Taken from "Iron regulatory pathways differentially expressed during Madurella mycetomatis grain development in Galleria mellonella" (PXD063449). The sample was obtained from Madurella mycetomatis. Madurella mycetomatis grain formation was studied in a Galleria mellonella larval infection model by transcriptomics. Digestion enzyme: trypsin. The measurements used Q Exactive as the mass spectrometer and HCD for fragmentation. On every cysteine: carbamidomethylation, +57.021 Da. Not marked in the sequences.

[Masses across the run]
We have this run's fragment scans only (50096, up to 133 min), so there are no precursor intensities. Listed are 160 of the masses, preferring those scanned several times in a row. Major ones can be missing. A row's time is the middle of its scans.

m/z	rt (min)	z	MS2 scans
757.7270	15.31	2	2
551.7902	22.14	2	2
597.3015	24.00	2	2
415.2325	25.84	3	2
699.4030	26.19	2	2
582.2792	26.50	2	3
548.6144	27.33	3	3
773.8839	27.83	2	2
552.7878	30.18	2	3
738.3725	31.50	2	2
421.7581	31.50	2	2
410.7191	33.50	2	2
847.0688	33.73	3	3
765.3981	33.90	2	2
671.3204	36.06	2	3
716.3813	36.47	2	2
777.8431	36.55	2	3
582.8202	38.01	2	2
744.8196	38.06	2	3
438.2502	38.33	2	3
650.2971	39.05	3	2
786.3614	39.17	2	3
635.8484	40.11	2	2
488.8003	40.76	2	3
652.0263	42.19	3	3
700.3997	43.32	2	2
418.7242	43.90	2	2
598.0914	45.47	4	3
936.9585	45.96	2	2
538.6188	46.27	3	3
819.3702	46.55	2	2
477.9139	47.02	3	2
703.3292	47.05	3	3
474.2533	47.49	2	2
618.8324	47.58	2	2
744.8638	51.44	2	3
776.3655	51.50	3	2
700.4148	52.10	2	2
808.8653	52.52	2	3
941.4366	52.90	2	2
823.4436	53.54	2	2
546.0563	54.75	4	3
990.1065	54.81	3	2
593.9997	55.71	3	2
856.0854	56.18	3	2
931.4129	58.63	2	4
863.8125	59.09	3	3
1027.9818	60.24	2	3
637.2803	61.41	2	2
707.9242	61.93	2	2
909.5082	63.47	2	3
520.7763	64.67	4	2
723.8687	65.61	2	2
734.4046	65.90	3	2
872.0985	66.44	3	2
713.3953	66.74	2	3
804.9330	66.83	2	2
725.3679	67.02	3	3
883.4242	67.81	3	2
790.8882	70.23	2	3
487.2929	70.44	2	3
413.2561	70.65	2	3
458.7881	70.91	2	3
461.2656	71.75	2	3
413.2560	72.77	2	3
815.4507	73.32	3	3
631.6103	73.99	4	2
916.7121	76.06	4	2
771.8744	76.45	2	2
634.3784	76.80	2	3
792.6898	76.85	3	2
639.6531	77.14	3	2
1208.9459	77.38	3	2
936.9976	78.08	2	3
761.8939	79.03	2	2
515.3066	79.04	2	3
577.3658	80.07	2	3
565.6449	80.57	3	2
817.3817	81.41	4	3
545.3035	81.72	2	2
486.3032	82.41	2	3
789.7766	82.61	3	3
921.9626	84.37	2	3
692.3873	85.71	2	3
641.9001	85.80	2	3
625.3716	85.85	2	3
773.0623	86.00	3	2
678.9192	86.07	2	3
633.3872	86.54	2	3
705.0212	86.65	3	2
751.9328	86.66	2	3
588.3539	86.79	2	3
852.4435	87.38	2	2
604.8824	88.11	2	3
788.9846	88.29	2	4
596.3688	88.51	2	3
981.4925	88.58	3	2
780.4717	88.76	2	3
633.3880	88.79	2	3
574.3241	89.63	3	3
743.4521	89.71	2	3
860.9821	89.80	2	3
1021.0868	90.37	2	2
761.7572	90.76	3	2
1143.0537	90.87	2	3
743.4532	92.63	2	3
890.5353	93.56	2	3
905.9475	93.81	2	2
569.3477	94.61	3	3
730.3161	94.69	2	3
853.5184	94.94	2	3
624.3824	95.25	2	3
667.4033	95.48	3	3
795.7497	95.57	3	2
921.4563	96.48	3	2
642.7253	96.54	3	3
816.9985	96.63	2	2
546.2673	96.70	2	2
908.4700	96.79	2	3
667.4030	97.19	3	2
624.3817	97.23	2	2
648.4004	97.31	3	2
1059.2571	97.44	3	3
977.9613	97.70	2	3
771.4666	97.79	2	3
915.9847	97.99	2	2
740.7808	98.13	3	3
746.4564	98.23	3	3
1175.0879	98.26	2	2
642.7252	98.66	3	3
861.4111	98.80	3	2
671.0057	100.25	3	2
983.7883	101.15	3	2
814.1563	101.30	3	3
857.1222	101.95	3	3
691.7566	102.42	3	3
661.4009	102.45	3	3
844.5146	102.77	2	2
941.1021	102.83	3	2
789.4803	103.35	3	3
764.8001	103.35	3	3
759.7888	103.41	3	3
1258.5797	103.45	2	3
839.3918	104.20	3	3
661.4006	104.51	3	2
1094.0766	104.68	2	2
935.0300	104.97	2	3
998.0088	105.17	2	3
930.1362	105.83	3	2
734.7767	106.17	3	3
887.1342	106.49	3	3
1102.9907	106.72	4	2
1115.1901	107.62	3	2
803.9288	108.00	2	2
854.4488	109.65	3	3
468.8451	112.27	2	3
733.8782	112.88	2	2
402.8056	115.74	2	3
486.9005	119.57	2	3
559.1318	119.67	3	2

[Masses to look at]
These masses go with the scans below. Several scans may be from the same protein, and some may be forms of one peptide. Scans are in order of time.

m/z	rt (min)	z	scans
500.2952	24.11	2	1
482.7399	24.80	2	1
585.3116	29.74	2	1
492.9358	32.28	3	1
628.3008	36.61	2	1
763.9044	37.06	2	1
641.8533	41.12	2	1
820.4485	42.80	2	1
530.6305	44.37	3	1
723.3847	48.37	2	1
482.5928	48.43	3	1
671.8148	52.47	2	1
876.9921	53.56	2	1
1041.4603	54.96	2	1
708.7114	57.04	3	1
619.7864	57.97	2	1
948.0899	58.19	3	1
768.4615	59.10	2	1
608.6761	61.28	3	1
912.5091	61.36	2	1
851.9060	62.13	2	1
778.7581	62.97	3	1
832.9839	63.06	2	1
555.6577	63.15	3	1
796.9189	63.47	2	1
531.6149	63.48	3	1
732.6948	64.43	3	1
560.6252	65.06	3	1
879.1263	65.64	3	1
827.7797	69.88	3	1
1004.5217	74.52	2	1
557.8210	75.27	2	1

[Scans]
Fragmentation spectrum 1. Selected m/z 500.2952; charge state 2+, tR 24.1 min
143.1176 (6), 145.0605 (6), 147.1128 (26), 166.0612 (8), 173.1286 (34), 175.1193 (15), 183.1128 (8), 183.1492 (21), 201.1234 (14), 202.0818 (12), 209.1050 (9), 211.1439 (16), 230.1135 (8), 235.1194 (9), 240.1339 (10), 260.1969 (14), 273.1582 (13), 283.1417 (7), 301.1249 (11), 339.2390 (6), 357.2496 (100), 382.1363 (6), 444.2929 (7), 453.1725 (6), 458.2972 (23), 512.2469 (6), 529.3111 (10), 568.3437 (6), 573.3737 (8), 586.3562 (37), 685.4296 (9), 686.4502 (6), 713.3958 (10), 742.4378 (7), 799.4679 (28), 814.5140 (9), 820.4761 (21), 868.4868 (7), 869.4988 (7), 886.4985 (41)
Putative peptide: ISGGVGATPLK
Conf.: confident, 99%
Fragment ions: internal-SG (145.0605), y_1 (147.1128), a_2 (173.1286), b_2-H2O (183.1128), internal-PL-CO (183.1492), b_2 (201.1234), internal-SGG (202.0818), internal-PL (211.1439), internal-GAT (230.1135), b_3-H2O (240.1339), y_2 (260.1969), y_3-H2O (339.2390), y_3 (357.2496), y_4 (458.2972), y_6-H2O (568.3437), y_6 (586.3562), y_7 (685.4296), y_9 (799.4679), y_10-H2O (868.4868), y_10 (886.4985)

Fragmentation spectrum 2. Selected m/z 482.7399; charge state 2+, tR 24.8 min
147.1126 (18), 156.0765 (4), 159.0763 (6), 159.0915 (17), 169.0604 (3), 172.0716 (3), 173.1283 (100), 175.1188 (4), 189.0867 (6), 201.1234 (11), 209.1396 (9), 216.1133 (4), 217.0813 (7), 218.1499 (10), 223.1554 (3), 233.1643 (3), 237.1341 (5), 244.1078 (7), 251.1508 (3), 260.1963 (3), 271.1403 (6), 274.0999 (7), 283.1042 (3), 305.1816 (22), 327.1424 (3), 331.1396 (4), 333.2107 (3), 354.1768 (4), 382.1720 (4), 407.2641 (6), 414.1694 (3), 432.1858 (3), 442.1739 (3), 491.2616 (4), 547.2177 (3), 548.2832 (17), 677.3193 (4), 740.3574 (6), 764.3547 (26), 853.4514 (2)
Putative peptide: SLSEGWSAK
Conf.: confident, 99%
Fragment ions: y_1 (147.1126), internal-SA (159.0763), imm. W (159.0915), a_2 (173.1283), internal-SE-CO (189.0867), b_2 (201.1234), internal-GW-CO (216.1133), internal-SE (217.0813), y_2 (218.1499), internal-GW (244.1078), y_3 (305.1816), internal-GWS (331.1396), y_4 (491.2616), y_5 (548.2832), y_6 (677.3193), y_7 (764.3547)

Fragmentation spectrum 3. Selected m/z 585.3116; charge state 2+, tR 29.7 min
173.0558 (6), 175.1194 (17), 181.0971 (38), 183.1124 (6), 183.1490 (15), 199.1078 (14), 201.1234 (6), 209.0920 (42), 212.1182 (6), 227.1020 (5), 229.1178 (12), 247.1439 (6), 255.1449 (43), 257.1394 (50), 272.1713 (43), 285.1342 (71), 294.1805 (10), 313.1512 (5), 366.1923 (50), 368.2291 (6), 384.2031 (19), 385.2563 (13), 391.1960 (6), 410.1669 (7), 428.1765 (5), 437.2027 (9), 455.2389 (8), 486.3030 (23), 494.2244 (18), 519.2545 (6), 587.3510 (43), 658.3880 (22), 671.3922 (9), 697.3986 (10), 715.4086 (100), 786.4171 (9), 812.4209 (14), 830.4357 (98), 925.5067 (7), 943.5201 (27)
Putative peptide: EPIDGATTLPR
Conf.: confident, 99%
Fragment ions: internal-DG (173.0558), y_1 (175.1194), a_2 (199.1078), internal-ID-CO (201.1234), b_2-H2O (209.0920), b_2 (227.1020), internal-ID (229.1178), y_2-NH3 (255.1449), y_2 (272.1713), y_5++ (294.1805), y_3-NH3 (368.2291), y_3 (385.2563), b_4-H2O (437.2027), y_4 (486.3030), b_5-H2O (494.2244), y_5 (587.3510), y_6 (658.3880), y_7-H2O (697.3986), y_7 (715.4086), y_8-H2O (812.4209), y_8 (830.4357), y_9-H2O (925.5067), y_9 (943.5201)

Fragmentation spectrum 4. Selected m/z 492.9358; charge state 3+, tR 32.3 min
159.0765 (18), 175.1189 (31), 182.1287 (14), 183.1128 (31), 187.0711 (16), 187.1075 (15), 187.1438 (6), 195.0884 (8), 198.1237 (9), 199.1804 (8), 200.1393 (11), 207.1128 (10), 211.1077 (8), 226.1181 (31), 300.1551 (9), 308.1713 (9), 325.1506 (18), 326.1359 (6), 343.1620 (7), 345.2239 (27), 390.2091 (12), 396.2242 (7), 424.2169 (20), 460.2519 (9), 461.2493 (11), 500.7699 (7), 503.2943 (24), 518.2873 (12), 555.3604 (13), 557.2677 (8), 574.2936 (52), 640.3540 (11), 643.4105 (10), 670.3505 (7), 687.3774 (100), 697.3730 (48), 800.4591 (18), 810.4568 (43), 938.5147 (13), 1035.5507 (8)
Putative peptide: QVDVPQLGHLQSR
Conf.: confident, 99%
Fragment ions: y_1 (175.1189), a_2 (200.1393), b_2-NH3 (211.1077), internal-LGH (308.1713), b_3-H2O (325.1506), b_3-NH3 (326.1359), b_3 (343.1620), y_3 (390.2091), internal-PQLG (396.2242), b_4-H2O (424.2169), y_8-NH3++ (461.2493), y_4 (503.2943), y_9++ (518.2873), y_5 (640.3540), y_6 (697.3730), y_7 (810.4568), y_8 (938.5147)

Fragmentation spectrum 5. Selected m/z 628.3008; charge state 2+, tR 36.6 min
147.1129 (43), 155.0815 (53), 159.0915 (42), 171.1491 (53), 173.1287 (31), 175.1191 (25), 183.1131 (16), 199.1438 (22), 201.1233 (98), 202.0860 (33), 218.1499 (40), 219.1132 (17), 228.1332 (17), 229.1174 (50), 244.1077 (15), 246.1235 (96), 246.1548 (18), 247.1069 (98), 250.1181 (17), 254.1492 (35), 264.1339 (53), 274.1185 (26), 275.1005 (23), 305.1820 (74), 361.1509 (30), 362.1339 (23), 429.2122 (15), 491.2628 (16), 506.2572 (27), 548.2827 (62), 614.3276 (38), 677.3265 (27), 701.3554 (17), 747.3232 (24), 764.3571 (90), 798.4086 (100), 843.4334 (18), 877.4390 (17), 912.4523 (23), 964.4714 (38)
Compared with scan 2, the neutral mass is about 291.12 Da heavier. Shared peaks include scan 2's y_1, y_2, y_3, y_4, y_5, y_6 and y_7.
Putative peptide: QYSLSEGWSAK
Conf.: confident, 99%
Fragment ions: y_1 (147.1129), imm. W (159.0915), y_2-NH3 (201.1233), y_2 (218.1499), internal-GW (244.1077), a_2 (264.1339), b_2-H2O (274.1185), b_2-NH3 (275.1005), y_3 (305.1820), b_3-H2O (361.1509), b_3-NH3 (362.1339), y_4 (491.2628), y_5 (548.2827), y_6 (677.3265), y_7 (764.3571), y_8 (877.4390), y_9 (964.4714)

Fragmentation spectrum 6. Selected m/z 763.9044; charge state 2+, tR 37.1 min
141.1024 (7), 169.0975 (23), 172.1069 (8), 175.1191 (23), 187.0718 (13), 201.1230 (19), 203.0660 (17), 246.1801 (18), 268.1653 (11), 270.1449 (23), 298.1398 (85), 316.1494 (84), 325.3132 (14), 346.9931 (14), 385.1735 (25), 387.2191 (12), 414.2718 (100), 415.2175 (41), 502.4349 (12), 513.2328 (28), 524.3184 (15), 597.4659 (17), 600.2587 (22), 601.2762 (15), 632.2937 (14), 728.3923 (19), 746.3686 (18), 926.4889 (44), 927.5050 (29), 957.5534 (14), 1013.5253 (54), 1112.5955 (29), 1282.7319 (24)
Putative peptide: DSLVVSPTGEQPAVK
Conf.: confident, 99%
Fragment ions: internal-PA-CO (141.1024), internal-PA (169.0975), internal-GE (187.0718), internal-SL (201.1230), b_2 (203.0660), y_2 (246.1801), internal-PAV (268.1653), b_3-H2O (298.1398), b_3 (316.1494), internal-PTGE (385.1735), y_4 (414.2718), b_4 (415.2175), internal-PTGEQ (513.2328), y_7 (728.3923), y_9 (926.4889), y_10 (1013.5253), y_11 (1112.5955)

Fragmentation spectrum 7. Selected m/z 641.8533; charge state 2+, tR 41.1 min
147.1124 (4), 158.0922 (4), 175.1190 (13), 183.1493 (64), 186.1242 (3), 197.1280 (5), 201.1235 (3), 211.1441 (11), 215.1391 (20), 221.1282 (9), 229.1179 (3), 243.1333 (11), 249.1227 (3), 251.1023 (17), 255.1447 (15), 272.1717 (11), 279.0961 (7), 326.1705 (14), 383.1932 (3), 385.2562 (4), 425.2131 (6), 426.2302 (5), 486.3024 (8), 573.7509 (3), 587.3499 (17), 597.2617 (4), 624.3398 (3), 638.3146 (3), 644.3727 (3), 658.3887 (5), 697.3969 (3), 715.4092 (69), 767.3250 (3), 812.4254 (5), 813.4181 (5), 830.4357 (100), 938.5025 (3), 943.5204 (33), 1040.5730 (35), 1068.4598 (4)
Compared with scan 3, this peptide measures about 113.08 Da heavier. Shared peaks include scan 3's y_2, y_3, y_4, y_5, y_6, y_7, y_8 and y_9.
Putative peptide: LEPIDGATTLPR
Conf.: confident, 99%
Fragment ions: y_1-NH3 (158.0922), y_1 (175.1190), internal-PI-CO (183.1493), internal-ID-CO (201.1235), internal-PI (211.1441), a_2 (215.1391), internal-ID (229.1179), b_2 (243.1333), y_2-NH3 (255.1447), y_2 (272.1717), internal-PID (326.1705), internal-PIDG (383.1932), y_3 (385.2562), y_4 (486.3024), y_5 (587.3499), y_6 (658.3887), y_7-H2O (697.3969), y_7 (715.4092), y_8-H2O (812.4254), y_8 (830.4357), y_9 (943.5204), y_10 (1040.5730)

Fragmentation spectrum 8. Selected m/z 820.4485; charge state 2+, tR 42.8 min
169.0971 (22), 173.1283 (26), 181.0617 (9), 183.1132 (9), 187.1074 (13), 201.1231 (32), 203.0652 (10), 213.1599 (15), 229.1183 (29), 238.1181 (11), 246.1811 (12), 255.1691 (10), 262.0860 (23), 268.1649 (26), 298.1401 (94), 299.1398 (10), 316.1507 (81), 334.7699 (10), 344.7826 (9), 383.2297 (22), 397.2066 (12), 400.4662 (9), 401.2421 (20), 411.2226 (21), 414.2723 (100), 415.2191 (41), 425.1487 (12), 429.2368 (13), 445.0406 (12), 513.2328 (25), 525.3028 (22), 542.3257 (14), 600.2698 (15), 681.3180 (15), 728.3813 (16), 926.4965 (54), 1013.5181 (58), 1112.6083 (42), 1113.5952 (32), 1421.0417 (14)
Relative to scan 6, this peptide measures about 113.09 Da heavier. Shared peaks include that scan's y_2, y_4, y_7, y_9, y_10 and y_11. Moved by the same mass: that scan's b_2 to 316.1507 (b_3 here), b_3 to 429.2368 (b_4 here).
Putative peptide: LDSLVVSPTGEQPAVK
Conf.: confident, 99%
Fragment ions: internal-PA (169.0971), internal-VS (187.1074), a_2 (201.1231), internal-DS (203.0652), internal-LV (213.1599), b_2 (229.1183), y_2 (246.1811), internal-PAV (268.1649), b_3-H2O (298.1401), b_3 (316.1507), internal-VVSP (383.2297), a_4 (401.2421), b_4-H2O (411.2226), y_4 (414.2723), y_8++ (415.2191), b_4 (429.2368), internal-PTGEQ (513.2328), y_5-NH3 (525.3028), y_5 (542.3257), y_7 (728.3813), y_9 (926.4965), y_10 (1013.5181), y_11 (1112.6083)

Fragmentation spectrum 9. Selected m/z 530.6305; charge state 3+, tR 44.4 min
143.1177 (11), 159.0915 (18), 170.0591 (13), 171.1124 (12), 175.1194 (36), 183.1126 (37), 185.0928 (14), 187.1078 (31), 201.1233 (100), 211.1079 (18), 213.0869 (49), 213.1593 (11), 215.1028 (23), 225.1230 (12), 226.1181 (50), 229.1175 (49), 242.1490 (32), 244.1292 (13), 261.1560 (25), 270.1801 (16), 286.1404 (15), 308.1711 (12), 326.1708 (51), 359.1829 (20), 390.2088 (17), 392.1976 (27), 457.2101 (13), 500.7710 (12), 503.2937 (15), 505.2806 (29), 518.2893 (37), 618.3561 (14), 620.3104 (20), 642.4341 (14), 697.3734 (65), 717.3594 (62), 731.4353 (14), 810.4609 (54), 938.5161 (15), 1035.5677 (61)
Compared with scan 4, this peptide measures about 113.08 Da heavier. Shared peaks include that scan's y_1, y_3, y_4, y_6, y_7, y_8 and y_9++.
Putative peptide: LQVDVPQLGHLQSR
Conf.: confident, 99%
Fragment ions: y_1 (175.1194), b_2-NH3 (225.1230), b_2 (242.1490), internal-LGH (308.1711), y_3 (390.2088), y_4 (503.2937), y_9++ (518.2893), y_6 (697.3734), y_7 (810.4609), y_8 (938.5161), y_9 (1035.5677)

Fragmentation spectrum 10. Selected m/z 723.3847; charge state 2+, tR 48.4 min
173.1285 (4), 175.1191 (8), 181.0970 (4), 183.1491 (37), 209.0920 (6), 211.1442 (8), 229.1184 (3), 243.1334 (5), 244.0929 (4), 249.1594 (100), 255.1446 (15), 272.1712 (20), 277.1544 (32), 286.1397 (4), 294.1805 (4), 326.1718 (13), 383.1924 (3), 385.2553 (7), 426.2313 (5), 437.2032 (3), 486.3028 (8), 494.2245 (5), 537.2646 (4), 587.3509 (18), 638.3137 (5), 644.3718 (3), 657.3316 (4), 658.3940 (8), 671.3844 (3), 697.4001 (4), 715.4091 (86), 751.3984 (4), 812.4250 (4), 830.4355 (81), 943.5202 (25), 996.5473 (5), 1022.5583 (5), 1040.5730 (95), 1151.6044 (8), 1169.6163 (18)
Against scan 7, the neutral mass is about 163.06 Da heavier. The peaks in common include that scan's y_3, y_4, y_5, y_6, y_7, y_8, y_9 and y_10.
Putative peptide: YLEPIDGATTLPR
Conf.: confident, 99%
Fragment ions: y_1 (175.1191), internal-PI-CO (183.1491), internal-PI (211.1442), internal-ID (229.1184), internal-LE (243.1334), internal-DGA (244.0929), a_2 (249.1594), y_2-NH3 (255.1446), y_2 (272.1712), b_2 (277.1544), internal-IDG (286.1397), internal-PID (326.1718), internal-PIDG (383.1924), y_3 (385.2553), y_4 (486.3028), y_5 (587.3509), y_6 (658.3940), y_7-H2O (697.4001), y_7 (715.4091), y_8-H2O (812.4250), y_8 (830.4355), y_9 (943.5202), y_10-H2O (1022.5583), y_10 (1040.5730), y_11-H2O (1151.6044), y_11 (1169.6163)

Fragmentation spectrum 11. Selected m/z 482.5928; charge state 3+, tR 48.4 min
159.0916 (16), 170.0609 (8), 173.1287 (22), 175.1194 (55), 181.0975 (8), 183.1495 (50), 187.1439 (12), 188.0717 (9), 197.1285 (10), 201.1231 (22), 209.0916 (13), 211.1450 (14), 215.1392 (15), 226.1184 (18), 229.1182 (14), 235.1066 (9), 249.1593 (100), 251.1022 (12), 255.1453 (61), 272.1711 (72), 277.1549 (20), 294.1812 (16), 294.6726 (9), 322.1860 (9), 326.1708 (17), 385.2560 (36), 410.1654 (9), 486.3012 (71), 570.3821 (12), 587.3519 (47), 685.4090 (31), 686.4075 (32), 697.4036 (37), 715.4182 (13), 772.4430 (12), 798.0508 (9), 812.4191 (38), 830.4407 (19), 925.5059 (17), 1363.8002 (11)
The same neutral mass as scan 10, in a different charge state and at about the same time. The peaks in common include scan 10's b_2, y_1, y_2, y_3, y_4, y_5, y_7 and y_8.
Putative peptide: YLEPIDGATTLPR
Conf.: confident, 99%
Fragment ions: y_1 (175.1194), internal-PI-CO (183.1495), internal-TL-CO (187.1439), internal-TL-H2O (197.1285), internal-ID-CO (201.1231), internal-PI (211.1450), internal-TL (215.1392), internal-ID (229.1182), a_2 (249.1593), y_2-NH3 (255.1453), y_2 (272.1711), b_2 (277.1549), y_5++ (294.1812), internal-PID (326.1708), y_3 (385.2560), y_4 (486.3012), y_5 (587.3519), y_7-H2O (697.4036), y_7 (715.4182), y_8-H2O (812.4191), y_8 (830.4407), y_9-H2O (925.5059)

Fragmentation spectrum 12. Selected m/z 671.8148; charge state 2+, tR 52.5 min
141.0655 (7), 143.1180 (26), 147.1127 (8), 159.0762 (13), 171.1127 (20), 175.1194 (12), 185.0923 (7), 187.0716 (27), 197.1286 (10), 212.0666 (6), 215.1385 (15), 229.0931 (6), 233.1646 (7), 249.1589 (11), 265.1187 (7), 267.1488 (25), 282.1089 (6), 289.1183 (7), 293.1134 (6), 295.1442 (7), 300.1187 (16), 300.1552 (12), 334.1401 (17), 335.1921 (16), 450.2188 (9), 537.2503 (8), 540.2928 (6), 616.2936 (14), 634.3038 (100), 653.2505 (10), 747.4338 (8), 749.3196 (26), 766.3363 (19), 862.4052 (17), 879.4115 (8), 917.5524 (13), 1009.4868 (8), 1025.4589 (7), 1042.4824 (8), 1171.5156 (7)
Putative peptide: GEFFLDPSDTSK
Conf.: confident, 99%
Fragment ions: y_1 (147.1127), a_2 (159.0762), internal-PS (185.0923), b_2 (187.0716), internal-FF-CO (267.1488), internal-DPS-H2O (282.1089), internal-FF (295.1442), internal-DPS (300.1187), b_3 (334.1401), y_3 (335.1921), y_4 (450.2188), y_5 (537.2503), y_6-H2O (616.2936), y_6 (634.3038), y_8 (862.4052), y_9 (1009.4868)

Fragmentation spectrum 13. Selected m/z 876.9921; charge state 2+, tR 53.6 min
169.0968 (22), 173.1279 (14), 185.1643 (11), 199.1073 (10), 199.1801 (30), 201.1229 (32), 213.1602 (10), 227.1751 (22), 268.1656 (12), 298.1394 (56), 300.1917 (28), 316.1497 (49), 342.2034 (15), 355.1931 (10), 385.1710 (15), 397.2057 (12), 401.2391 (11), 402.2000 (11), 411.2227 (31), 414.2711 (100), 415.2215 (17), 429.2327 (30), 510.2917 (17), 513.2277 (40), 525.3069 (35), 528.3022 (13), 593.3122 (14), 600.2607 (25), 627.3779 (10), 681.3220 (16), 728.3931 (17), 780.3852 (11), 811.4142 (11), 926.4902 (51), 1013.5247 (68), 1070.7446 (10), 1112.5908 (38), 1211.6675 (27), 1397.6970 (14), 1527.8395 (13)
Relative to scan 8, the neutral mass is about 113.09 Da heavier. The peaks in common include scan 8's y_4, y_7, y_8++, y_9, y_10 and y_11. Moved by the same mass: that scan's b_2 to 342.2034 (b_3 here), b_3 to 429.2327 (b_4 here).
Putative peptide: ILDSLVVSPTGEQPAVK
Conf.: confident, 98%
Fragment ions: internal-PA (169.0968), internal-SL-CO (173.1279), internal-LV-CO (185.1643), internal-PT (199.1073), a_2 (199.1801), internal-SL (201.1229), internal-LV (213.1602), b_2 (227.1751), internal-PAV (268.1656), internal-LDS-H2O (298.1394), y_3-NH3 (300.1917), internal-LDS (316.1497), b_3 (342.2034), internal-PTGE (385.1710), a_4 (401.2391), b_4-H2O (411.2227), y_4 (414.2711), y_8++ (415.2215), b_4 (429.2327), internal-PTGEQ (513.2277), y_5-NH3 (525.3069), y_7 (728.3931), y_9 (926.4902), y_10 (1013.5247), y_11 (1112.5908), b_12 (1211.6675)

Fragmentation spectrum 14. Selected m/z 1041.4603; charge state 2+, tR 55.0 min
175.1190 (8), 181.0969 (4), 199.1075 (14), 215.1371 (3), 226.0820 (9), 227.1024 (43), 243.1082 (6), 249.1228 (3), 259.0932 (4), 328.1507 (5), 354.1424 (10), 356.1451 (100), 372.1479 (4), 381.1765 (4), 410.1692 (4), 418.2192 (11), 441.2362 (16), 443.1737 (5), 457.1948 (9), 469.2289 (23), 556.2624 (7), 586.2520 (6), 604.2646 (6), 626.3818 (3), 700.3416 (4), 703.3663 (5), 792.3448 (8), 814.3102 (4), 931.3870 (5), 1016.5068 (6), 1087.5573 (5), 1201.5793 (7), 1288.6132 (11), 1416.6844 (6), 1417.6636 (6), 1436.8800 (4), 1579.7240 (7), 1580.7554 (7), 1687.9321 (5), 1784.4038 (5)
Putative peptide: ENQMYQSNAAQNWVGWR
Conf.: fairly confident, 90%
Fragment ions: y_1 (175.1190), b_2-H2O (226.0820), b_3-H2O (354.1424), b_3 (372.1479), y_3 (418.2192), y_12-NH3++ (700.3416), y_5 (703.3663), y_8 (1016.5068), y_9 (1087.5573), y_10 (1201.5793), y_11 (1288.6132), y_12 (1416.6844), y_13 (1579.7240)

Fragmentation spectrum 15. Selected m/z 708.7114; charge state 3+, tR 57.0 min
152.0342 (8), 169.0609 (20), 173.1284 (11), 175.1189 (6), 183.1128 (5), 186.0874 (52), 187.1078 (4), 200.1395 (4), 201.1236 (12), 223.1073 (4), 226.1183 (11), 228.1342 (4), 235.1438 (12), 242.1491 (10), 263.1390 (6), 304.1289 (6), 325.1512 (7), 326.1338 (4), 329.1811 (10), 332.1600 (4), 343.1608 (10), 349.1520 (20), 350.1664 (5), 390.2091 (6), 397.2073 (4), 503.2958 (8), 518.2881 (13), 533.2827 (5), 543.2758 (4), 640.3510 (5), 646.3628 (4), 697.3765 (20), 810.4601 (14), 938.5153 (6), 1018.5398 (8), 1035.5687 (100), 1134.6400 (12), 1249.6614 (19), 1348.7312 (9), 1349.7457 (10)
Against scan 9, this peptide measures about 534.24 Da heavier. Shared peaks include scan 9's y_1, y_3, y_4, y_6, y_7, y_8, y_9 and y_9++.
Putative peptide: GQYVSLQVDVPQLGHLQSR
Conf.: confident, 99%
Fragment ions: b_2-NH3 (169.0609), internal-SL-CO (173.1284), y_1 (175.1189), internal-SL-H2O (183.1128), b_2 (186.0874), internal-VS (187.1078), internal-QV-CO (200.1395), internal-SL (201.1236), internal-PQ (226.1183), internal-QV (228.1342), internal-YV-CO (235.1438), internal-LQ (242.1491), internal-YV (263.1390), internal-SLQ (329.1811), internal-QVD (343.1608), b_3 (349.1520), y_3 (390.2091), y_4 (503.2958), y_9++ (518.2881), internal-PQLGH (533.2827), y_5 (640.3510), internal-PQLGHL (646.3628), y_6 (697.3765), y_7 (810.4601), y_8 (938.5153), y_9-NH3 (1018.5398), y_9 (1035.5687), y_10 (1134.6400), y_11 (1249.6614), y_12 (1348.7312), y_12 13C (1349.7457)

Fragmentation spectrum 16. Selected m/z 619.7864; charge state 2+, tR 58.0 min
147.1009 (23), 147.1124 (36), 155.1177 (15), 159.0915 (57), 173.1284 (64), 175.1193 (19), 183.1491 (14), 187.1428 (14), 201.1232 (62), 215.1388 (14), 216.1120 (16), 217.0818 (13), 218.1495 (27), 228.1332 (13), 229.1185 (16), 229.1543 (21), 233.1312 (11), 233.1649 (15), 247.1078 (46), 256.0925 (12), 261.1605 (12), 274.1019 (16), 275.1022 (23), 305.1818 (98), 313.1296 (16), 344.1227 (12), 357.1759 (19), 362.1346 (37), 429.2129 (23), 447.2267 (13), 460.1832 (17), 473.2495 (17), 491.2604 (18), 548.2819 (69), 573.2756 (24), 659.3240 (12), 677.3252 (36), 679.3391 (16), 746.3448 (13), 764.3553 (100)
Compared with scan 5, this peptide measures about 17.03 Da lighter. Recurring here: that scan's y_1, y_2, y_3, y_4, y_5, y_6 and y_7.
Putative peptide: [Gln->pyro-Glu]-QYSLSEGWSAK
Conf.: confident, 99%
Fragment ions: y_1 (147.1124), imm. W (159.0915), y_2-NH3 (201.1232), internal-SE (217.0818), y_2 (218.1495), a_2 (247.1078), internal-SEG-H2O (256.0925), internal-SEG (274.1019), b_2 (275.1022), y_3 (305.1818), b_3-H2O (344.1227), b_3 (362.1346), internal-SEGW (460.1832), y_4-H2O (473.2495), y_4 (491.2604), y_5 (548.2819), y_6 (677.3252), y_7-H2O (746.3448), y_7 (764.3553)

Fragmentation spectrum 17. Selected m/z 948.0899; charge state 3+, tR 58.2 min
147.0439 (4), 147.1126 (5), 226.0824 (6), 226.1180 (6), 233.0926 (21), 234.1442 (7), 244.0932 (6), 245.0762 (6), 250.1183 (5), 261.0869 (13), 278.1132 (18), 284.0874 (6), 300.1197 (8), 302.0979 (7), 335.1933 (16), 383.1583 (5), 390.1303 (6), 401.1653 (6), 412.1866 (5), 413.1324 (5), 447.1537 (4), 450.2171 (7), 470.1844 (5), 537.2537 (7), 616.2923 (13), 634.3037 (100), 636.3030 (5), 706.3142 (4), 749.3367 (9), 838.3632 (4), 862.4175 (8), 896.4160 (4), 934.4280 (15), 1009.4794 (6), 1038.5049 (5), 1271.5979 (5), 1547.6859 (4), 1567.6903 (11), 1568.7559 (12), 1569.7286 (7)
Putative peptide: YNEGDEVELSHPQGEFFLDPSDTSK picked at isotope +2
Conf.: fairly confident, 90%
Fragment ions: y_1 (147.1126), internal-NE-H2O (226.0824), internal-PQ (226.1180), y_2 (234.1442), internal-NE (244.0932), internal-DE (245.0762), a_2 (250.1183), b_2-NH3 (261.0869), b_2 (278.1132), internal-EGD-H2O (284.0874), internal-DPS (300.1197), internal-EGD (302.0979), y_3 (335.1933), b_3-NH3 (390.1303), internal-GDEV (401.1653), b_4-NH3 (447.1537), y_4 (450.2171), y_5 (537.2537), y_6-H2O (616.2923), y_6 (634.3037), internal-PQGEFF (706.3142), y_7 (749.3367), y_8 (862.4175), y_16++ (896.4160), y_9 (1009.4794)

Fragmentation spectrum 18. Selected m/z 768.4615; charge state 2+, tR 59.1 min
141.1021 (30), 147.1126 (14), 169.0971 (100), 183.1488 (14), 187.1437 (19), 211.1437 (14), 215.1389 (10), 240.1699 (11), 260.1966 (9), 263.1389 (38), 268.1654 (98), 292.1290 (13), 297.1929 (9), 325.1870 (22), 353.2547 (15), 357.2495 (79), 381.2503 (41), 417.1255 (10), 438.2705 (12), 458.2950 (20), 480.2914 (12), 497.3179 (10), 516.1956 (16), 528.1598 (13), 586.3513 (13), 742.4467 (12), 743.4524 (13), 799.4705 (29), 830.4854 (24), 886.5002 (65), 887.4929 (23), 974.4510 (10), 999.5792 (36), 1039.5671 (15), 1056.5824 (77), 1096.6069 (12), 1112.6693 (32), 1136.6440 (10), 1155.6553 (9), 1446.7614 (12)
Relative to scan 1, this peptide measures about 536.33 Da heavier. Recurring here: scan 1's y_1, y_2, y_3, y_4, y_6, y_9 and y_10.
Putative peptide: GVPAVLISGGVGATPLK
Conf.: confident, 99%
Fragment ions: y_1 (147.1126), y_2 (260.1966), internal-VPA (268.1654), a_4 (297.1929), b_4 (325.1870), y_3 (357.2495), internal-PAVL (381.2503), y_4 (458.2950), y_6 (586.3513), y_8 (742.4467), y_9 (799.4705), y_10 (886.5002), y_11 (999.5792), y_12 (1112.6693)

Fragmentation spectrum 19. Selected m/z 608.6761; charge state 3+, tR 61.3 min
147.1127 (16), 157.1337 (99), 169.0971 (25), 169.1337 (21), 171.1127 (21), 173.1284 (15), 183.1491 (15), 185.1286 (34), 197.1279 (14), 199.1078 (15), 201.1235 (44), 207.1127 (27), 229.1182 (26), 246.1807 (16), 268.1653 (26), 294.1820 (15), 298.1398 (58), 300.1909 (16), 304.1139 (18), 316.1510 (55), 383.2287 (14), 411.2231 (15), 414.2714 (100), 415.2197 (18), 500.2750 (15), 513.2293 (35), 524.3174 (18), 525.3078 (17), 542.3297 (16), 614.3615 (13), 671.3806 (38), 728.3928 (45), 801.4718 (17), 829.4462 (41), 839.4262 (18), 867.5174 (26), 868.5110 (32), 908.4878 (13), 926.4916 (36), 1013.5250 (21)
Compared with scan 13, this peptide measures about 71.04 Da heavier. The peaks in common include that scan's y_4, y_7, y_8++, y_9 and y_10. Moved by the same mass: that scan's b_4 to 500.2750 (b_5 here).
Putative peptide: AILDSLVVSPTGEQPAVK
Conf.: confident, 99%
Fragment ions: y_1 (147.1127), a_2 (157.1337), internal-PA (169.0971), internal-AV (171.1127), internal-SL-CO (173.1284), b_2 (185.1286), internal-PT (199.1078), internal-SL (201.1235), internal-LD (229.1182), y_2 (246.1807), internal-PAV (268.1653), internal-LDS-H2O (298.1398), y_3-NH3 (300.1909), internal-LDS (316.1510), internal-VVSP (383.2287), y_4 (414.2714), y_8++ (415.2197), b_5 (500.2750), internal-PTGEQ (513.2293), y_5-NH3 (525.3078), y_5 (542.3297), y_7 (728.3928), y_8 (829.4462), y_9-H2O (908.4878), y_9 (926.4916), y_10 (1013.5250)

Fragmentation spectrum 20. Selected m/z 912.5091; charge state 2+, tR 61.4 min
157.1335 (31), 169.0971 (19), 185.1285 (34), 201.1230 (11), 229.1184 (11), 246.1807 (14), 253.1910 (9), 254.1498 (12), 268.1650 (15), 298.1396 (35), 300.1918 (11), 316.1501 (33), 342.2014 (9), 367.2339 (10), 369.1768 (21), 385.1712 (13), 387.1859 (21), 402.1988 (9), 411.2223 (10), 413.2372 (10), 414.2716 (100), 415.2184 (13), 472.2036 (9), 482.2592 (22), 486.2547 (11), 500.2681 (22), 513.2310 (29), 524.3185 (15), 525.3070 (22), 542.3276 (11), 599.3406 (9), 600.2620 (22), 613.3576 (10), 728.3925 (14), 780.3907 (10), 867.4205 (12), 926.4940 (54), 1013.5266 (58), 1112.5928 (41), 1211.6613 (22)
The same neutral mass as scan 19, at another charge and at about the same time. Shared peaks include scan 19's b_2, b_5, y_2, y_4, y_5, y_7, y_9 and y_10.
Putative peptide: AILDSLVVSPTGEQPAVK
Conf.: confident, 99%
Fragment ions: a_2 (157.1335), internal-PA (169.0971), b_2 (185.1285), internal-SL (201.1230), internal-LD (229.1184), y_2 (246.1807), internal-PAV (268.1650), internal-LDS-H2O (298.1396), y_3-NH3 (300.1918), internal-LDS (316.1501), internal-ILD (342.2014), internal-PTGE (385.1712), b_4 (413.2372), y_4 (414.2716), internal-DSLV (415.2184), b_5-H2O (482.2592), b_5 (500.2681), internal-PTGEQ (513.2310), y_5-NH3 (525.3070), y_5 (542.3276), b_6 (613.3576), y_7 (728.3925), y_9 (926.4940), y_10 (1013.5266), y_11 (1112.5928), y_12 (1211.6613)

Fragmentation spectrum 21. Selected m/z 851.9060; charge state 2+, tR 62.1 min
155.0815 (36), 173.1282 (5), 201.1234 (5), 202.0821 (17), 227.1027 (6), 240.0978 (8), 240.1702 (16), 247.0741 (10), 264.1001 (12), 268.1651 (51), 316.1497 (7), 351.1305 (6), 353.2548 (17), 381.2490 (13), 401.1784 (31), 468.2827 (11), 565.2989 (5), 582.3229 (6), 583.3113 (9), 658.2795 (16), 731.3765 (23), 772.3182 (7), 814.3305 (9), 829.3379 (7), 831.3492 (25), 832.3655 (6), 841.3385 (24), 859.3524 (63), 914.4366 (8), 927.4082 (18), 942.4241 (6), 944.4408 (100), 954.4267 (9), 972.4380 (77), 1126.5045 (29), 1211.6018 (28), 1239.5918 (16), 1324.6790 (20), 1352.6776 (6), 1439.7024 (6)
Putative peptide: REDGAENSIPGIISNM
Conf.: confident, 99%
Fragment ions: internal-PG (155.0815), internal-SI-CO (173.1282), internal-SI (201.1234), internal-NS (202.0821), y_2-NH3 (247.0741), y_2 (264.1001), internal-IPG (268.1651), y_3 (351.1305), internal-IPGI (381.2490), b_3 (401.1784), internal-PGIIS (468.2827), internal-PGIISN (582.3229), b_6 (658.2795), y_7 (731.3765), b_7 (772.3182), b_8-H2O (841.3385), b_8 (859.3524), a_9 (944.4408), b_9-H2O (954.4267), b_9 (972.4380), b_11 (1126.5045), a_12 (1211.6018), b_12 (1239.5918), a_13 (1324.6790), b_13 (1352.6776), b_14 (1439.7024)

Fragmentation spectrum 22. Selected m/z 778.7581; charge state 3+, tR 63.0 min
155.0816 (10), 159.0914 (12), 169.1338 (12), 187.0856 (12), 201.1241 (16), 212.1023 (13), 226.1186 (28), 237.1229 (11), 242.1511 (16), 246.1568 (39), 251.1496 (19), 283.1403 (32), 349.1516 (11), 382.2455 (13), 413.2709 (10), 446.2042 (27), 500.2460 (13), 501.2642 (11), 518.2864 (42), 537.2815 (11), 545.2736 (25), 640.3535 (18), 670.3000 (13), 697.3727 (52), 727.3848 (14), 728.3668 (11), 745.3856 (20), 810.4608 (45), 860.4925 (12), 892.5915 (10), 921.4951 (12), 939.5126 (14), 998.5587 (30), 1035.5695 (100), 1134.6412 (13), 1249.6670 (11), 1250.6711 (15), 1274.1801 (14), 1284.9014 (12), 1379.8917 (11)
Compared with scan 15, the neutral mass is about 210.14 Da heavier. The peaks in common include that scan's y_5, y_6, y_7, y_9, y_9++, y_10 and y_11.
Putative peptide: LPGQYVSLQVDVPQLGHLQSR
Conf.: fairly confident, 90%
Fragment ions: internal-PG (155.0816), internal-SL (201.1241), internal-PQ (226.1186), internal-LQ (242.1511), internal-HL (251.1496), internal-PGQ (283.1403), internal-GQY (349.1516), internal-PGQY (446.2042), y_9++ (518.2864), internal-PGQYV (545.2736), y_5 (640.3535), y_6 (697.3727), b_7-H2O (727.3848), b_7-NH3 (728.3668), b_7 (745.3856), y_7 (810.4608), y_8-NH3 (921.4951), y_9 (1035.5695), y_10 (1134.6412), y_11 (1249.6670), y_11 13C (1250.6711)

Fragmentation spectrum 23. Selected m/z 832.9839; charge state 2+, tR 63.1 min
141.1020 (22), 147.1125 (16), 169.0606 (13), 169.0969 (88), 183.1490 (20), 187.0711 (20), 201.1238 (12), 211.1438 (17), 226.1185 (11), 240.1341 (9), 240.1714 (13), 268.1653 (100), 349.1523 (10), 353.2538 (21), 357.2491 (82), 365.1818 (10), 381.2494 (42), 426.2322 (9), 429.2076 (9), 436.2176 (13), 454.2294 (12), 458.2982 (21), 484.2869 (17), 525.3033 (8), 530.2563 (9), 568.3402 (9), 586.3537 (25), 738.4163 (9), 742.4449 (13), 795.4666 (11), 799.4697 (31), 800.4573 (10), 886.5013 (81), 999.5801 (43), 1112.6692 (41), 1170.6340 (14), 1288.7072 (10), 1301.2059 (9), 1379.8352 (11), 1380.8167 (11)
Relative to scan 18, this peptide measures about 129.04 Da heavier. Recurring here: scan 18's y_3, y_4, y_6, y_8, y_9, y_10, y_11 and y_12. Moved by the same mass: that scan's b_4 to 454.2294 (b_5 here).
Putative peptide: EGVPAVLISGGVGATPLK
Conf.: confident, 99%
Fragment ions: internal-PA-CO (141.1020), y_1 (147.1125), b_2-H2O (169.0606), internal-PA (169.0969), internal-PL-CO (183.1490), b_2 (187.0711), internal-IS (201.1238), internal-PL (211.1438), internal-VPA (268.1653), y_3 (357.2491), b_4-H2O (365.1818), internal-PAVL (381.2494), a_5 (426.2322), b_5-H2O (436.2176), b_5 (454.2294), y_4 (458.2982), y_6-H2O (568.3402), y_6 (586.3537), y_8 (742.4449), y_9 (799.4697), y_10 (886.5013), y_11 (999.5801), y_12 (1112.6692), y_15 (1379.8352)

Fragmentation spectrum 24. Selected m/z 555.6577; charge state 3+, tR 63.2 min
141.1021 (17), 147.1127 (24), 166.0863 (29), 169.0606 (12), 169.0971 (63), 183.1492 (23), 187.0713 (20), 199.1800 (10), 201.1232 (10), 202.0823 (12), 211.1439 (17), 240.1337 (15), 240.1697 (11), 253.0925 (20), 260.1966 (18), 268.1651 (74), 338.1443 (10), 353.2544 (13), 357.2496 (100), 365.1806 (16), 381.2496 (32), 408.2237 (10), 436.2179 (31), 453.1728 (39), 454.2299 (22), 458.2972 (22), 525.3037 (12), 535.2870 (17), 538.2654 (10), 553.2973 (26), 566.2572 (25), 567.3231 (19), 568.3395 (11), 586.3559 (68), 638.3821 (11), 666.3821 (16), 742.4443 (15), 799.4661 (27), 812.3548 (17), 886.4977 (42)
The same neutral mass as scan 23, in a different charge state and at about the same time. Recurring here: scan 23's b_5, y_1, y_3, y_4, y_6, y_8, y_9 and y_10.
Putative peptide: EGVPAVLISGGVGATPLK
Conf.: confident, 99%
Fragment ions: internal-PA-CO (141.1021), y_1 (147.1127), b_2-H2O (169.0606), internal-PA (169.0971), internal-PL-CO (183.1492), b_2 (187.0713), internal-IS (201.1232), internal-SGG (202.0823), internal-PL (211.1439), y_2 (260.1966), internal-VPA (268.1651), y_3 (357.2496), b_4-H2O (365.1806), internal-PAVL (381.2496), b_5-H2O (436.2179), b_5 (454.2299), y_4 (458.2972), a_6 (525.3037), b_6-H2O (535.2870), b_6 (553.2973), y_6-H2O (568.3395), y_6 (586.3559), b_7 (666.3821), y_8 (742.4443), y_9 (799.4661), y_10 (886.4977)

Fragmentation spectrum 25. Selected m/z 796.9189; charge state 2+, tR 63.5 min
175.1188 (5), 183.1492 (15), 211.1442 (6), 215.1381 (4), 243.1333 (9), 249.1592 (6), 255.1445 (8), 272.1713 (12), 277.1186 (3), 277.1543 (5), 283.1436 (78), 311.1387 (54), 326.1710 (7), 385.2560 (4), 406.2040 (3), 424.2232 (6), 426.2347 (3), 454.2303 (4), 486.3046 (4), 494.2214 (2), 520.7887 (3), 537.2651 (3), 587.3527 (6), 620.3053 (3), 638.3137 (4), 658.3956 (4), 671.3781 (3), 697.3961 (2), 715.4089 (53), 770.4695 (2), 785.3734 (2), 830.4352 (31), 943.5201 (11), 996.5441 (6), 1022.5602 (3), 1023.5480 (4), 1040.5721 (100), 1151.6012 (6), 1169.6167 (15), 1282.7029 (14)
Relative to scan 11, this peptide measures about 147.07 Da heavier. The peaks in common include that scan's y_1, y_2, y_3, y_4, y_5, y_7 and y_8. Shifted by that mass: scan 11's b_2 to 424.2232 (b_3 here).
Putative peptide: FYLEPIDGATTLPR
Conf.: confident, 99%
Fragment ions: y_1 (175.1188), internal-PI-CO (183.1492), internal-PI (211.1442), internal-TL (215.1381), internal-LE (243.1333), internal-YL-CO (249.1592), y_2-NH3 (255.1445), y_2 (272.1713), internal-YL (277.1543), a_2 (283.1436), b_2 (311.1387), internal-PID (326.1710), y_3 (385.2560), b_3 (424.2232), internal-PIDGA (454.2303), y_4 (486.3046), y_10++ (520.7887), y_5 (587.3527), y_7-H2O (697.3961), y_7 (715.4089), y_8 (830.4352), y_9 (943.5201), y_10-H2O (1022.5602), y_10-NH3 (1023.5480), y_10 (1040.5721), y_11-H2O (1151.6012), y_11 (1169.6167), y_12 (1282.7029)

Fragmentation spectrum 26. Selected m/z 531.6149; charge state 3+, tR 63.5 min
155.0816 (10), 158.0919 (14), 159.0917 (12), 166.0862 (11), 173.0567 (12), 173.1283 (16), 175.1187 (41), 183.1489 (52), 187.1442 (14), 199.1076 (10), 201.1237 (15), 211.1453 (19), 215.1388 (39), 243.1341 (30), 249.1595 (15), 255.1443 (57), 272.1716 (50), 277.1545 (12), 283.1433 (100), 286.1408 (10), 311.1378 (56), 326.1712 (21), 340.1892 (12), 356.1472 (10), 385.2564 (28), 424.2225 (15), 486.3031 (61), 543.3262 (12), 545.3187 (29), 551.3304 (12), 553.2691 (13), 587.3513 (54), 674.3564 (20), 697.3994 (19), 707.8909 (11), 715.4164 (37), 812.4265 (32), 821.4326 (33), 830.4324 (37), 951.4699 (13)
The same neutral mass as scan 25, at another charge and at about the same time. Recurring here: that scan's b_3, y_1, y_2, y_3, y_4, y_5, y_7 and y_8.
Putative peptide: FYLEPIDGATTLPR
Conf.: confident, 99%
Fragment ions: y_1-NH3 (158.0919), internal-DG (173.0567), y_1 (175.1187), internal-PI-CO (183.1489), internal-TL-CO (187.1442), internal-PI (211.1453), internal-TL (215.1388), internal-LE (243.1341), internal-YL-CO (249.1595), y_2-NH3 (255.1443), y_2 (272.1716), internal-YL (277.1545), a_2 (283.1433), internal-IDG (286.1408), b_2 (311.1378), internal-PID (326.1712), internal-LEP (340.1892), y_3 (385.2564), b_3 (424.2225), y_4 (486.3031), b_4 (553.2691), y_5 (587.3513), y_7-H2O (697.3994), y_7 (715.4164), y_8-H2O (812.4265), y_8 (830.4324)

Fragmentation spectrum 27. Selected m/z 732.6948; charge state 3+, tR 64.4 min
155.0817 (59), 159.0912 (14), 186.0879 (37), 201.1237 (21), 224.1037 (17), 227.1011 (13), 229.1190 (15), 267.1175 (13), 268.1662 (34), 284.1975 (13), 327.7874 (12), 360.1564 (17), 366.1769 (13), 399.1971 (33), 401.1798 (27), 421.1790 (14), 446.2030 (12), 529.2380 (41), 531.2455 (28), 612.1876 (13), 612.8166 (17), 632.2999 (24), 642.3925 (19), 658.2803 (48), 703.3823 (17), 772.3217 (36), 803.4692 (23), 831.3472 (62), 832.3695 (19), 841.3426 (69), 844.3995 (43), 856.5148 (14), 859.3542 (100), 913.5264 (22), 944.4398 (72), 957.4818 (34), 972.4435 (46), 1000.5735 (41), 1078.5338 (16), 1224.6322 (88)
Compared with scan 21, this peptide measures about 493.27 Da heavier. The peaks in common include that scan's b_3, b_6, b_7, b_8 and b_9. Shifted by that mass: that scan's y_3 to 844.3995 (y_7 here), y_7 to 1224.6322 (y_11 here).
Putative peptide: REDGAENSIPGIISNMLHDK
Conf.: fairly confident, 90%
Fragment ions: internal-PG (155.0817), internal-SI (201.1237), internal-IPG (268.1662), internal-GII (284.1975), internal-LHD (366.1769), y_3 (399.1971), b_3 (401.1798), b_8-H2O++ (421.1790), b_5 (529.2380), y_11++ (612.8166), b_6 (658.2803), b_7 (772.3217), b_8-H2O (841.3426), y_7 (844.3995), b_8 (859.3542), a_9 (944.4398), y_8 (957.4818), b_9 (972.4435), y_11 (1224.6322)

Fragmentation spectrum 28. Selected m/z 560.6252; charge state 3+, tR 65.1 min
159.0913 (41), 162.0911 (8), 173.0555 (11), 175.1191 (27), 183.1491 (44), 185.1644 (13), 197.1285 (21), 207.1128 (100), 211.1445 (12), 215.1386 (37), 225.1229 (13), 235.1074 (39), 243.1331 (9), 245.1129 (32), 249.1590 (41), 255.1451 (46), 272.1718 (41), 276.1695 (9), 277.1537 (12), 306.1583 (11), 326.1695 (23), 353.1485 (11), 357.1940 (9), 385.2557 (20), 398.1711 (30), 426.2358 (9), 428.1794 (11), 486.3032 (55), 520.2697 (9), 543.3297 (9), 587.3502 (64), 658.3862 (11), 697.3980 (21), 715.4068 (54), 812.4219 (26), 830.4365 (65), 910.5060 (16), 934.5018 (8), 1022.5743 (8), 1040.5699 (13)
Against scan 25, the neutral mass is about 87.03 Da heavier. The peaks in common include scan 25's y_1, y_2, y_3, y_4, y_5, y_7, y_8 and y_10. Shifted by that mass: scan 25's b_2 to 398.1711 (b_3 here).
Putative peptide: SFYLEPIDGATTLPR
Conf.: confident, 99%
Fragment ions: internal-DG (173.0555), y_1 (175.1191), internal-PI-CO (183.1491), internal-TL-H2O (197.1285), a_2 (207.1128), internal-PI (211.1445), internal-TL (215.1386), internal-LE-H2O (225.1229), b_2 (235.1074), internal-LE (243.1331), internal-YL-CO (249.1590), y_2-NH3 (255.1451), y_2 (272.1718), internal-YL (277.1537), internal-PID (326.1695), y_3 (385.2557), b_3 (398.1711), y_4 (486.3032), y_5 (587.3502), y_6 (658.3862), y_7-H2O (697.3980), y_7 (715.4068), y_8-H2O (812.4219), y_8 (830.4365), y_10 (1040.5699)

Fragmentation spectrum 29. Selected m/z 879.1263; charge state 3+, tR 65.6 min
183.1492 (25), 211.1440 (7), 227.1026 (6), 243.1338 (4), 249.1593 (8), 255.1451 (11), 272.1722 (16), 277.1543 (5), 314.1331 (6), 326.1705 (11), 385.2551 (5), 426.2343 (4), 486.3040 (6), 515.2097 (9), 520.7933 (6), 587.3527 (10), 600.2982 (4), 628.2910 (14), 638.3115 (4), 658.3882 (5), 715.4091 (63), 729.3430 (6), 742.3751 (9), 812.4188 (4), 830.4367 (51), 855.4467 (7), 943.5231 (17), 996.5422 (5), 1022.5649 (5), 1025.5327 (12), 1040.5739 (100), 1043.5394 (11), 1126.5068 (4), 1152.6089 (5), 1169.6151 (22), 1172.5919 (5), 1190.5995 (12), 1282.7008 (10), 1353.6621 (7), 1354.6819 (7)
Compared with scan 28, the neutral mass is about 955.50 Da heavier. The peaks in common include that scan's y_2, y_3, y_4, y_5, y_6, y_7, y_8 and y_10. Shifted by that mass: scan 28's b_2 to 1190.5995 (b_11 here), b_3 to 1353.6621 (b_12 here).
Putative peptide: KVPESSNITSFYLEPIDGATTLPR
Conf.: confident, 99%
Fragment ions: b_2-NH3 (211.1440), internal-PE (227.1026), internal-LE (243.1338), internal-YL-CO (249.1593), y_2-NH3 (255.1451), y_2 (272.1722), internal-YL (277.1543), internal-PES (314.1331), internal-VPE (326.1705), y_3 (385.2551), y_4 (486.3040), internal-PESSN (515.2097), y_10++ (520.7933), y_5 (587.3527), internal-PESSNI (628.2910), y_6 (658.3882), y_7 (715.4091), b_7 (742.3751), y_8-H2O (812.4188), y_8 (830.4367), b_8 (855.4467), y_9 (943.5231), y_10-H2O (1022.5649), b_10-H2O (1025.5327), y_10 (1040.5739), b_10 (1043.5394), y_11 (1169.6151), b_11-H2O (1172.5919), b_11 (1190.5995), y_12 (1282.7008), b_12 (1353.6621)

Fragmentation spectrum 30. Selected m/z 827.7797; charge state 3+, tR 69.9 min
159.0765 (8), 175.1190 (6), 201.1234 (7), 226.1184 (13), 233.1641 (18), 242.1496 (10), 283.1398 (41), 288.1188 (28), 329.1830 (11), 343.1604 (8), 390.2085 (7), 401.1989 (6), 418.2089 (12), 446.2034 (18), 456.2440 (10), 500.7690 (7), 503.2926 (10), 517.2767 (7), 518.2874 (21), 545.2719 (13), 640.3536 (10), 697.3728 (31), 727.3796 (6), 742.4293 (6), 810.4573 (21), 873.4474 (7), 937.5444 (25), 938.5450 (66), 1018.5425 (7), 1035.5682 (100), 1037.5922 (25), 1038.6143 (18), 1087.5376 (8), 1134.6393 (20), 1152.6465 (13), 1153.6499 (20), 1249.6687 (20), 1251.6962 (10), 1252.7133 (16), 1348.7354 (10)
Against scan 22, this peptide measures about 147.06 Da heavier. Shared peaks include scan 22's y_5, y_6, y_7, y_9, y_9++, y_10 and y_11.
Putative peptide: FLPGQYVSLQVDVPQLGHLQSR
Conf.: fairly confident, 90%
Fragment ions: y_1 (175.1190), internal-SL (201.1234), internal-PQ (226.1184), a_2 (233.1641), internal-LQ (242.1496), internal-PGQ (283.1398), internal-SLQ (329.1830), internal-QVD (343.1604), y_3 (390.2085), internal-PGQY (446.2034), internal-LQVD (456.2440), y_4 (503.2926), y_9++ (518.2874), internal-PGQYV (545.2719), y_5 (640.3536), y_6 (697.3728), y_7 (810.4573), y_9-NH3 (1018.5425), y_9 (1035.5682), y_10 (1134.6393), y_11 (1249.6687), y_12 (1348.7354)

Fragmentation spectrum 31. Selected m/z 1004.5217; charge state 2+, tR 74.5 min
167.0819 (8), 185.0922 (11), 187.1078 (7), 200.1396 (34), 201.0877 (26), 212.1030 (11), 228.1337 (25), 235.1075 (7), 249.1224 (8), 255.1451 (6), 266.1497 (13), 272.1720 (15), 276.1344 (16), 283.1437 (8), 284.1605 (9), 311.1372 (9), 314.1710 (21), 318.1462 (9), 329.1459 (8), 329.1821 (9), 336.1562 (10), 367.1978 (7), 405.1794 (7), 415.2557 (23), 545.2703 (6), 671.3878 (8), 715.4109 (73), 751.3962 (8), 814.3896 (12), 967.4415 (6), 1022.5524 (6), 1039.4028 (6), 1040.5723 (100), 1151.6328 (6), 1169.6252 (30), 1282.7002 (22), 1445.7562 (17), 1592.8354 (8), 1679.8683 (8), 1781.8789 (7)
Against scan 28, this peptide measures about 328.18 Da heavier. The peaks in common include that scan's y_2, y_7 and y_10.
Putative peptide: NITSFYLEPIDGATTLPR
Conf.: confident, 99%
Fragment ions: a_2 (200.1396), b_2 (228.1337), internal-SF (235.1075), y_2-NH3 (255.1451), y_2 (272.1720), internal-FY-CO (283.1437), internal-FY (311.1372), internal-TSF-H2O (318.1462), b_3 (329.1821), internal-TSF (336.1562), b_5-H2O (545.2703), y_7 (715.4109), y_10-H2O (1022.5524), y_10 (1040.5723), y_11 (1169.6252), y_12 (1282.7002), y_13 (1445.7562), y_14 (1592.8354), y_15 (1679.8683)

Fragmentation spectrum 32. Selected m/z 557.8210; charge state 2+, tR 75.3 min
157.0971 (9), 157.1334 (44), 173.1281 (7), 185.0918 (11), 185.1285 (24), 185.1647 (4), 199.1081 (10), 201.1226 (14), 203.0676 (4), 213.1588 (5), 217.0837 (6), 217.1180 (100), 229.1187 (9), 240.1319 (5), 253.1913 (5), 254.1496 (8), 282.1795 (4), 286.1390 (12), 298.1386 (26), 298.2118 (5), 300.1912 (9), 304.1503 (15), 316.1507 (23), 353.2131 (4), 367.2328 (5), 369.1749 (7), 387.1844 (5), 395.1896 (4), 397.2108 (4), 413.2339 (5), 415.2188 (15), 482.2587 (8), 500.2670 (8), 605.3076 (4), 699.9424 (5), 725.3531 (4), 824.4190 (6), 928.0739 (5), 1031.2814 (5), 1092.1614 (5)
Compared with scan 20, this peptide measures about 709.38 Da lighter. Shared peaks include that scan's b_2, b_4 and b_5. Shifted by that mass: that scan's y_9 to 217.1180 (y_2 here), y_10 to 304.1503 (y_3 here).
Putative peptide: AILDSLVVSPT
Conf.: confident, 99%
Fragment ions: internal-SP-CO (157.0971), a_2 (157.1334), internal-SL-CO (173.1281), internal-SP (185.0918), b_2 (185.1285), internal-LV-CO (185.1647), y_2-H2O (199.1081), internal-SL (201.1226), internal-DS (203.0676), internal-LV (213.1588), y_2 (217.1180), internal-LD (229.1187), internal-SLV-H2O (282.1795), y_3-H2O (286.1390), internal-LDS-H2O (298.1386), b_3 (298.2118), internal-SLV (300.1912), y_3 (304.1503), internal-LDS (316.1507), b_4 (413.2339), internal-DSLV (415.2188), b_5-H2O (482.2587), b_5 (500.2670)

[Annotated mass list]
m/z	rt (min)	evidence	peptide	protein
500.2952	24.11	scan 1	ISGGVGATPLK	nitric oxide dioxygenase (A0A175W1X2)
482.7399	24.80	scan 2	SLSEGWSAK	nitric oxide dioxygenase (A0A175W1X2)
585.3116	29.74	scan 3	EPIDGATTLPR	nitric oxide dioxygenase (A0A175W1X2)
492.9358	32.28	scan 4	QVDVPQLGHLQSR	nitric oxide dioxygenase (A0A175W1X2)
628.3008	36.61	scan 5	QYSLSEGWSAK	nitric oxide dioxygenase (A0A175W1X2)
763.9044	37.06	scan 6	DSLVVSPTGEQPAVK	nitric oxide dioxygenase (A0A175W1X2)
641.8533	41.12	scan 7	LEPIDGATTLPR	nitric oxide dioxygenase (A0A175W1X2)
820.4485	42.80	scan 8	LDSLVVSPTGEQPAVK	nitric oxide dioxygenase (A0A175W1X2)
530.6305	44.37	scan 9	LQVDVPQLGHLQSR	nitric oxide dioxygenase (A0A175W1X2)
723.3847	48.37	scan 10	YLEPIDGATTLPR	nitric oxide dioxygenase (A0A175W1X2)
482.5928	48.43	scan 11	YLEPIDGATTLPR	nitric oxide dioxygenase (A0A175W1X2)
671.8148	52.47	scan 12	GEFFLDPSDTSK	nitric oxide dioxygenase (A0A175W1X2)
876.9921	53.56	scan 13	ILDSLVVSPTGEQPAVK	nitric oxide dioxygenase (A0A175W1X2)
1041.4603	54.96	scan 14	ENQMYQSNAAQNWVGWR	nitric oxide dioxygenase (A0A175W1X2)
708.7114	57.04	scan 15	GQYVSLQVDVPQLGHLQSR	nitric oxide dioxygenase (A0A175W1X2)
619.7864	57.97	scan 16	[Gln->pyro-Glu]-QYSLSEGWSAK	nitric oxide dioxygenase (A0A175W1X2)
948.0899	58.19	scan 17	YNEGDEVELSHPQGEFFLDPSDTSK picked at isotope +2	nitric oxide dioxygenase (A0A175W1X2)
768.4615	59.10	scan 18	GVPAVLISGGVGATPLK	nitric oxide dioxygenase (A0A175W1X2)
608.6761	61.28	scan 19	AILDSLVVSPTGEQPAVK	nitric oxide dioxygenase (A0A175W1X2)
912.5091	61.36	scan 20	AILDSLVVSPTGEQPAVK	nitric oxide dioxygenase (A0A175W1X2)
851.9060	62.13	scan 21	REDGAENSIPGIISNM	nitric oxide dioxygenase (A0A175W1X2)
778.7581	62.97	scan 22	LPGQYVSLQVDVPQLGHLQSR	nitric oxide dioxygenase (A0A175W1X2)
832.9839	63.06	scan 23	EGVPAVLISGGVGATPLK	nitric oxide dioxygenase (A0A175W1X2)
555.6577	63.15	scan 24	EGVPAVLISGGVGATPLK	nitric oxide dioxygenase (A0A175W1X2)
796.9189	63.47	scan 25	FYLEPIDGATTLPR	nitric oxide dioxygenase (A0A175W1X2)
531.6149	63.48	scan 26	FYLEPIDGATTLPR	nitric oxide dioxygenase (A0A175W1X2)
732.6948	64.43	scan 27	REDGAENSIPGIISNMLHDK	nitric oxide dioxygenase (A0A175W1X2)
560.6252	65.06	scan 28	SFYLEPIDGATTLPR	nitric oxide dioxygenase (A0A175W1X2)
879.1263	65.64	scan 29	KVPESSNITSFYLEPIDGATTLPR	nitric oxide dioxygenase (A0A175W1X2)
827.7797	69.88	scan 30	FLPGQYVSLQVDVPQLGHLQSR	nitric oxide dioxygenase (A0A175W1X2)
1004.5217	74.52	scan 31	NITSFYLEPIDGATTLPR	nitric oxide dioxygenase (A0A175W1X2)
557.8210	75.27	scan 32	AILDSLVVSPT	nitric oxide dioxygenase (A0A175W1X2)

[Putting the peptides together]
- Scans 1, 2, 3, 4, 5, 6, 7, 8, 9, 10, 11, 12, 13, 14, 15, 16, 17, 18, 19, 20, 21, 22, 23, 24, 25, 26, 27, 28, 29, 30, 31 and 32: 27 peptides of nitric oxide dioxygenase (MMYC01_207155, A0A175W1X2). These scans cover residues 140-156, 163-219 and 229-309 of its 426 residues.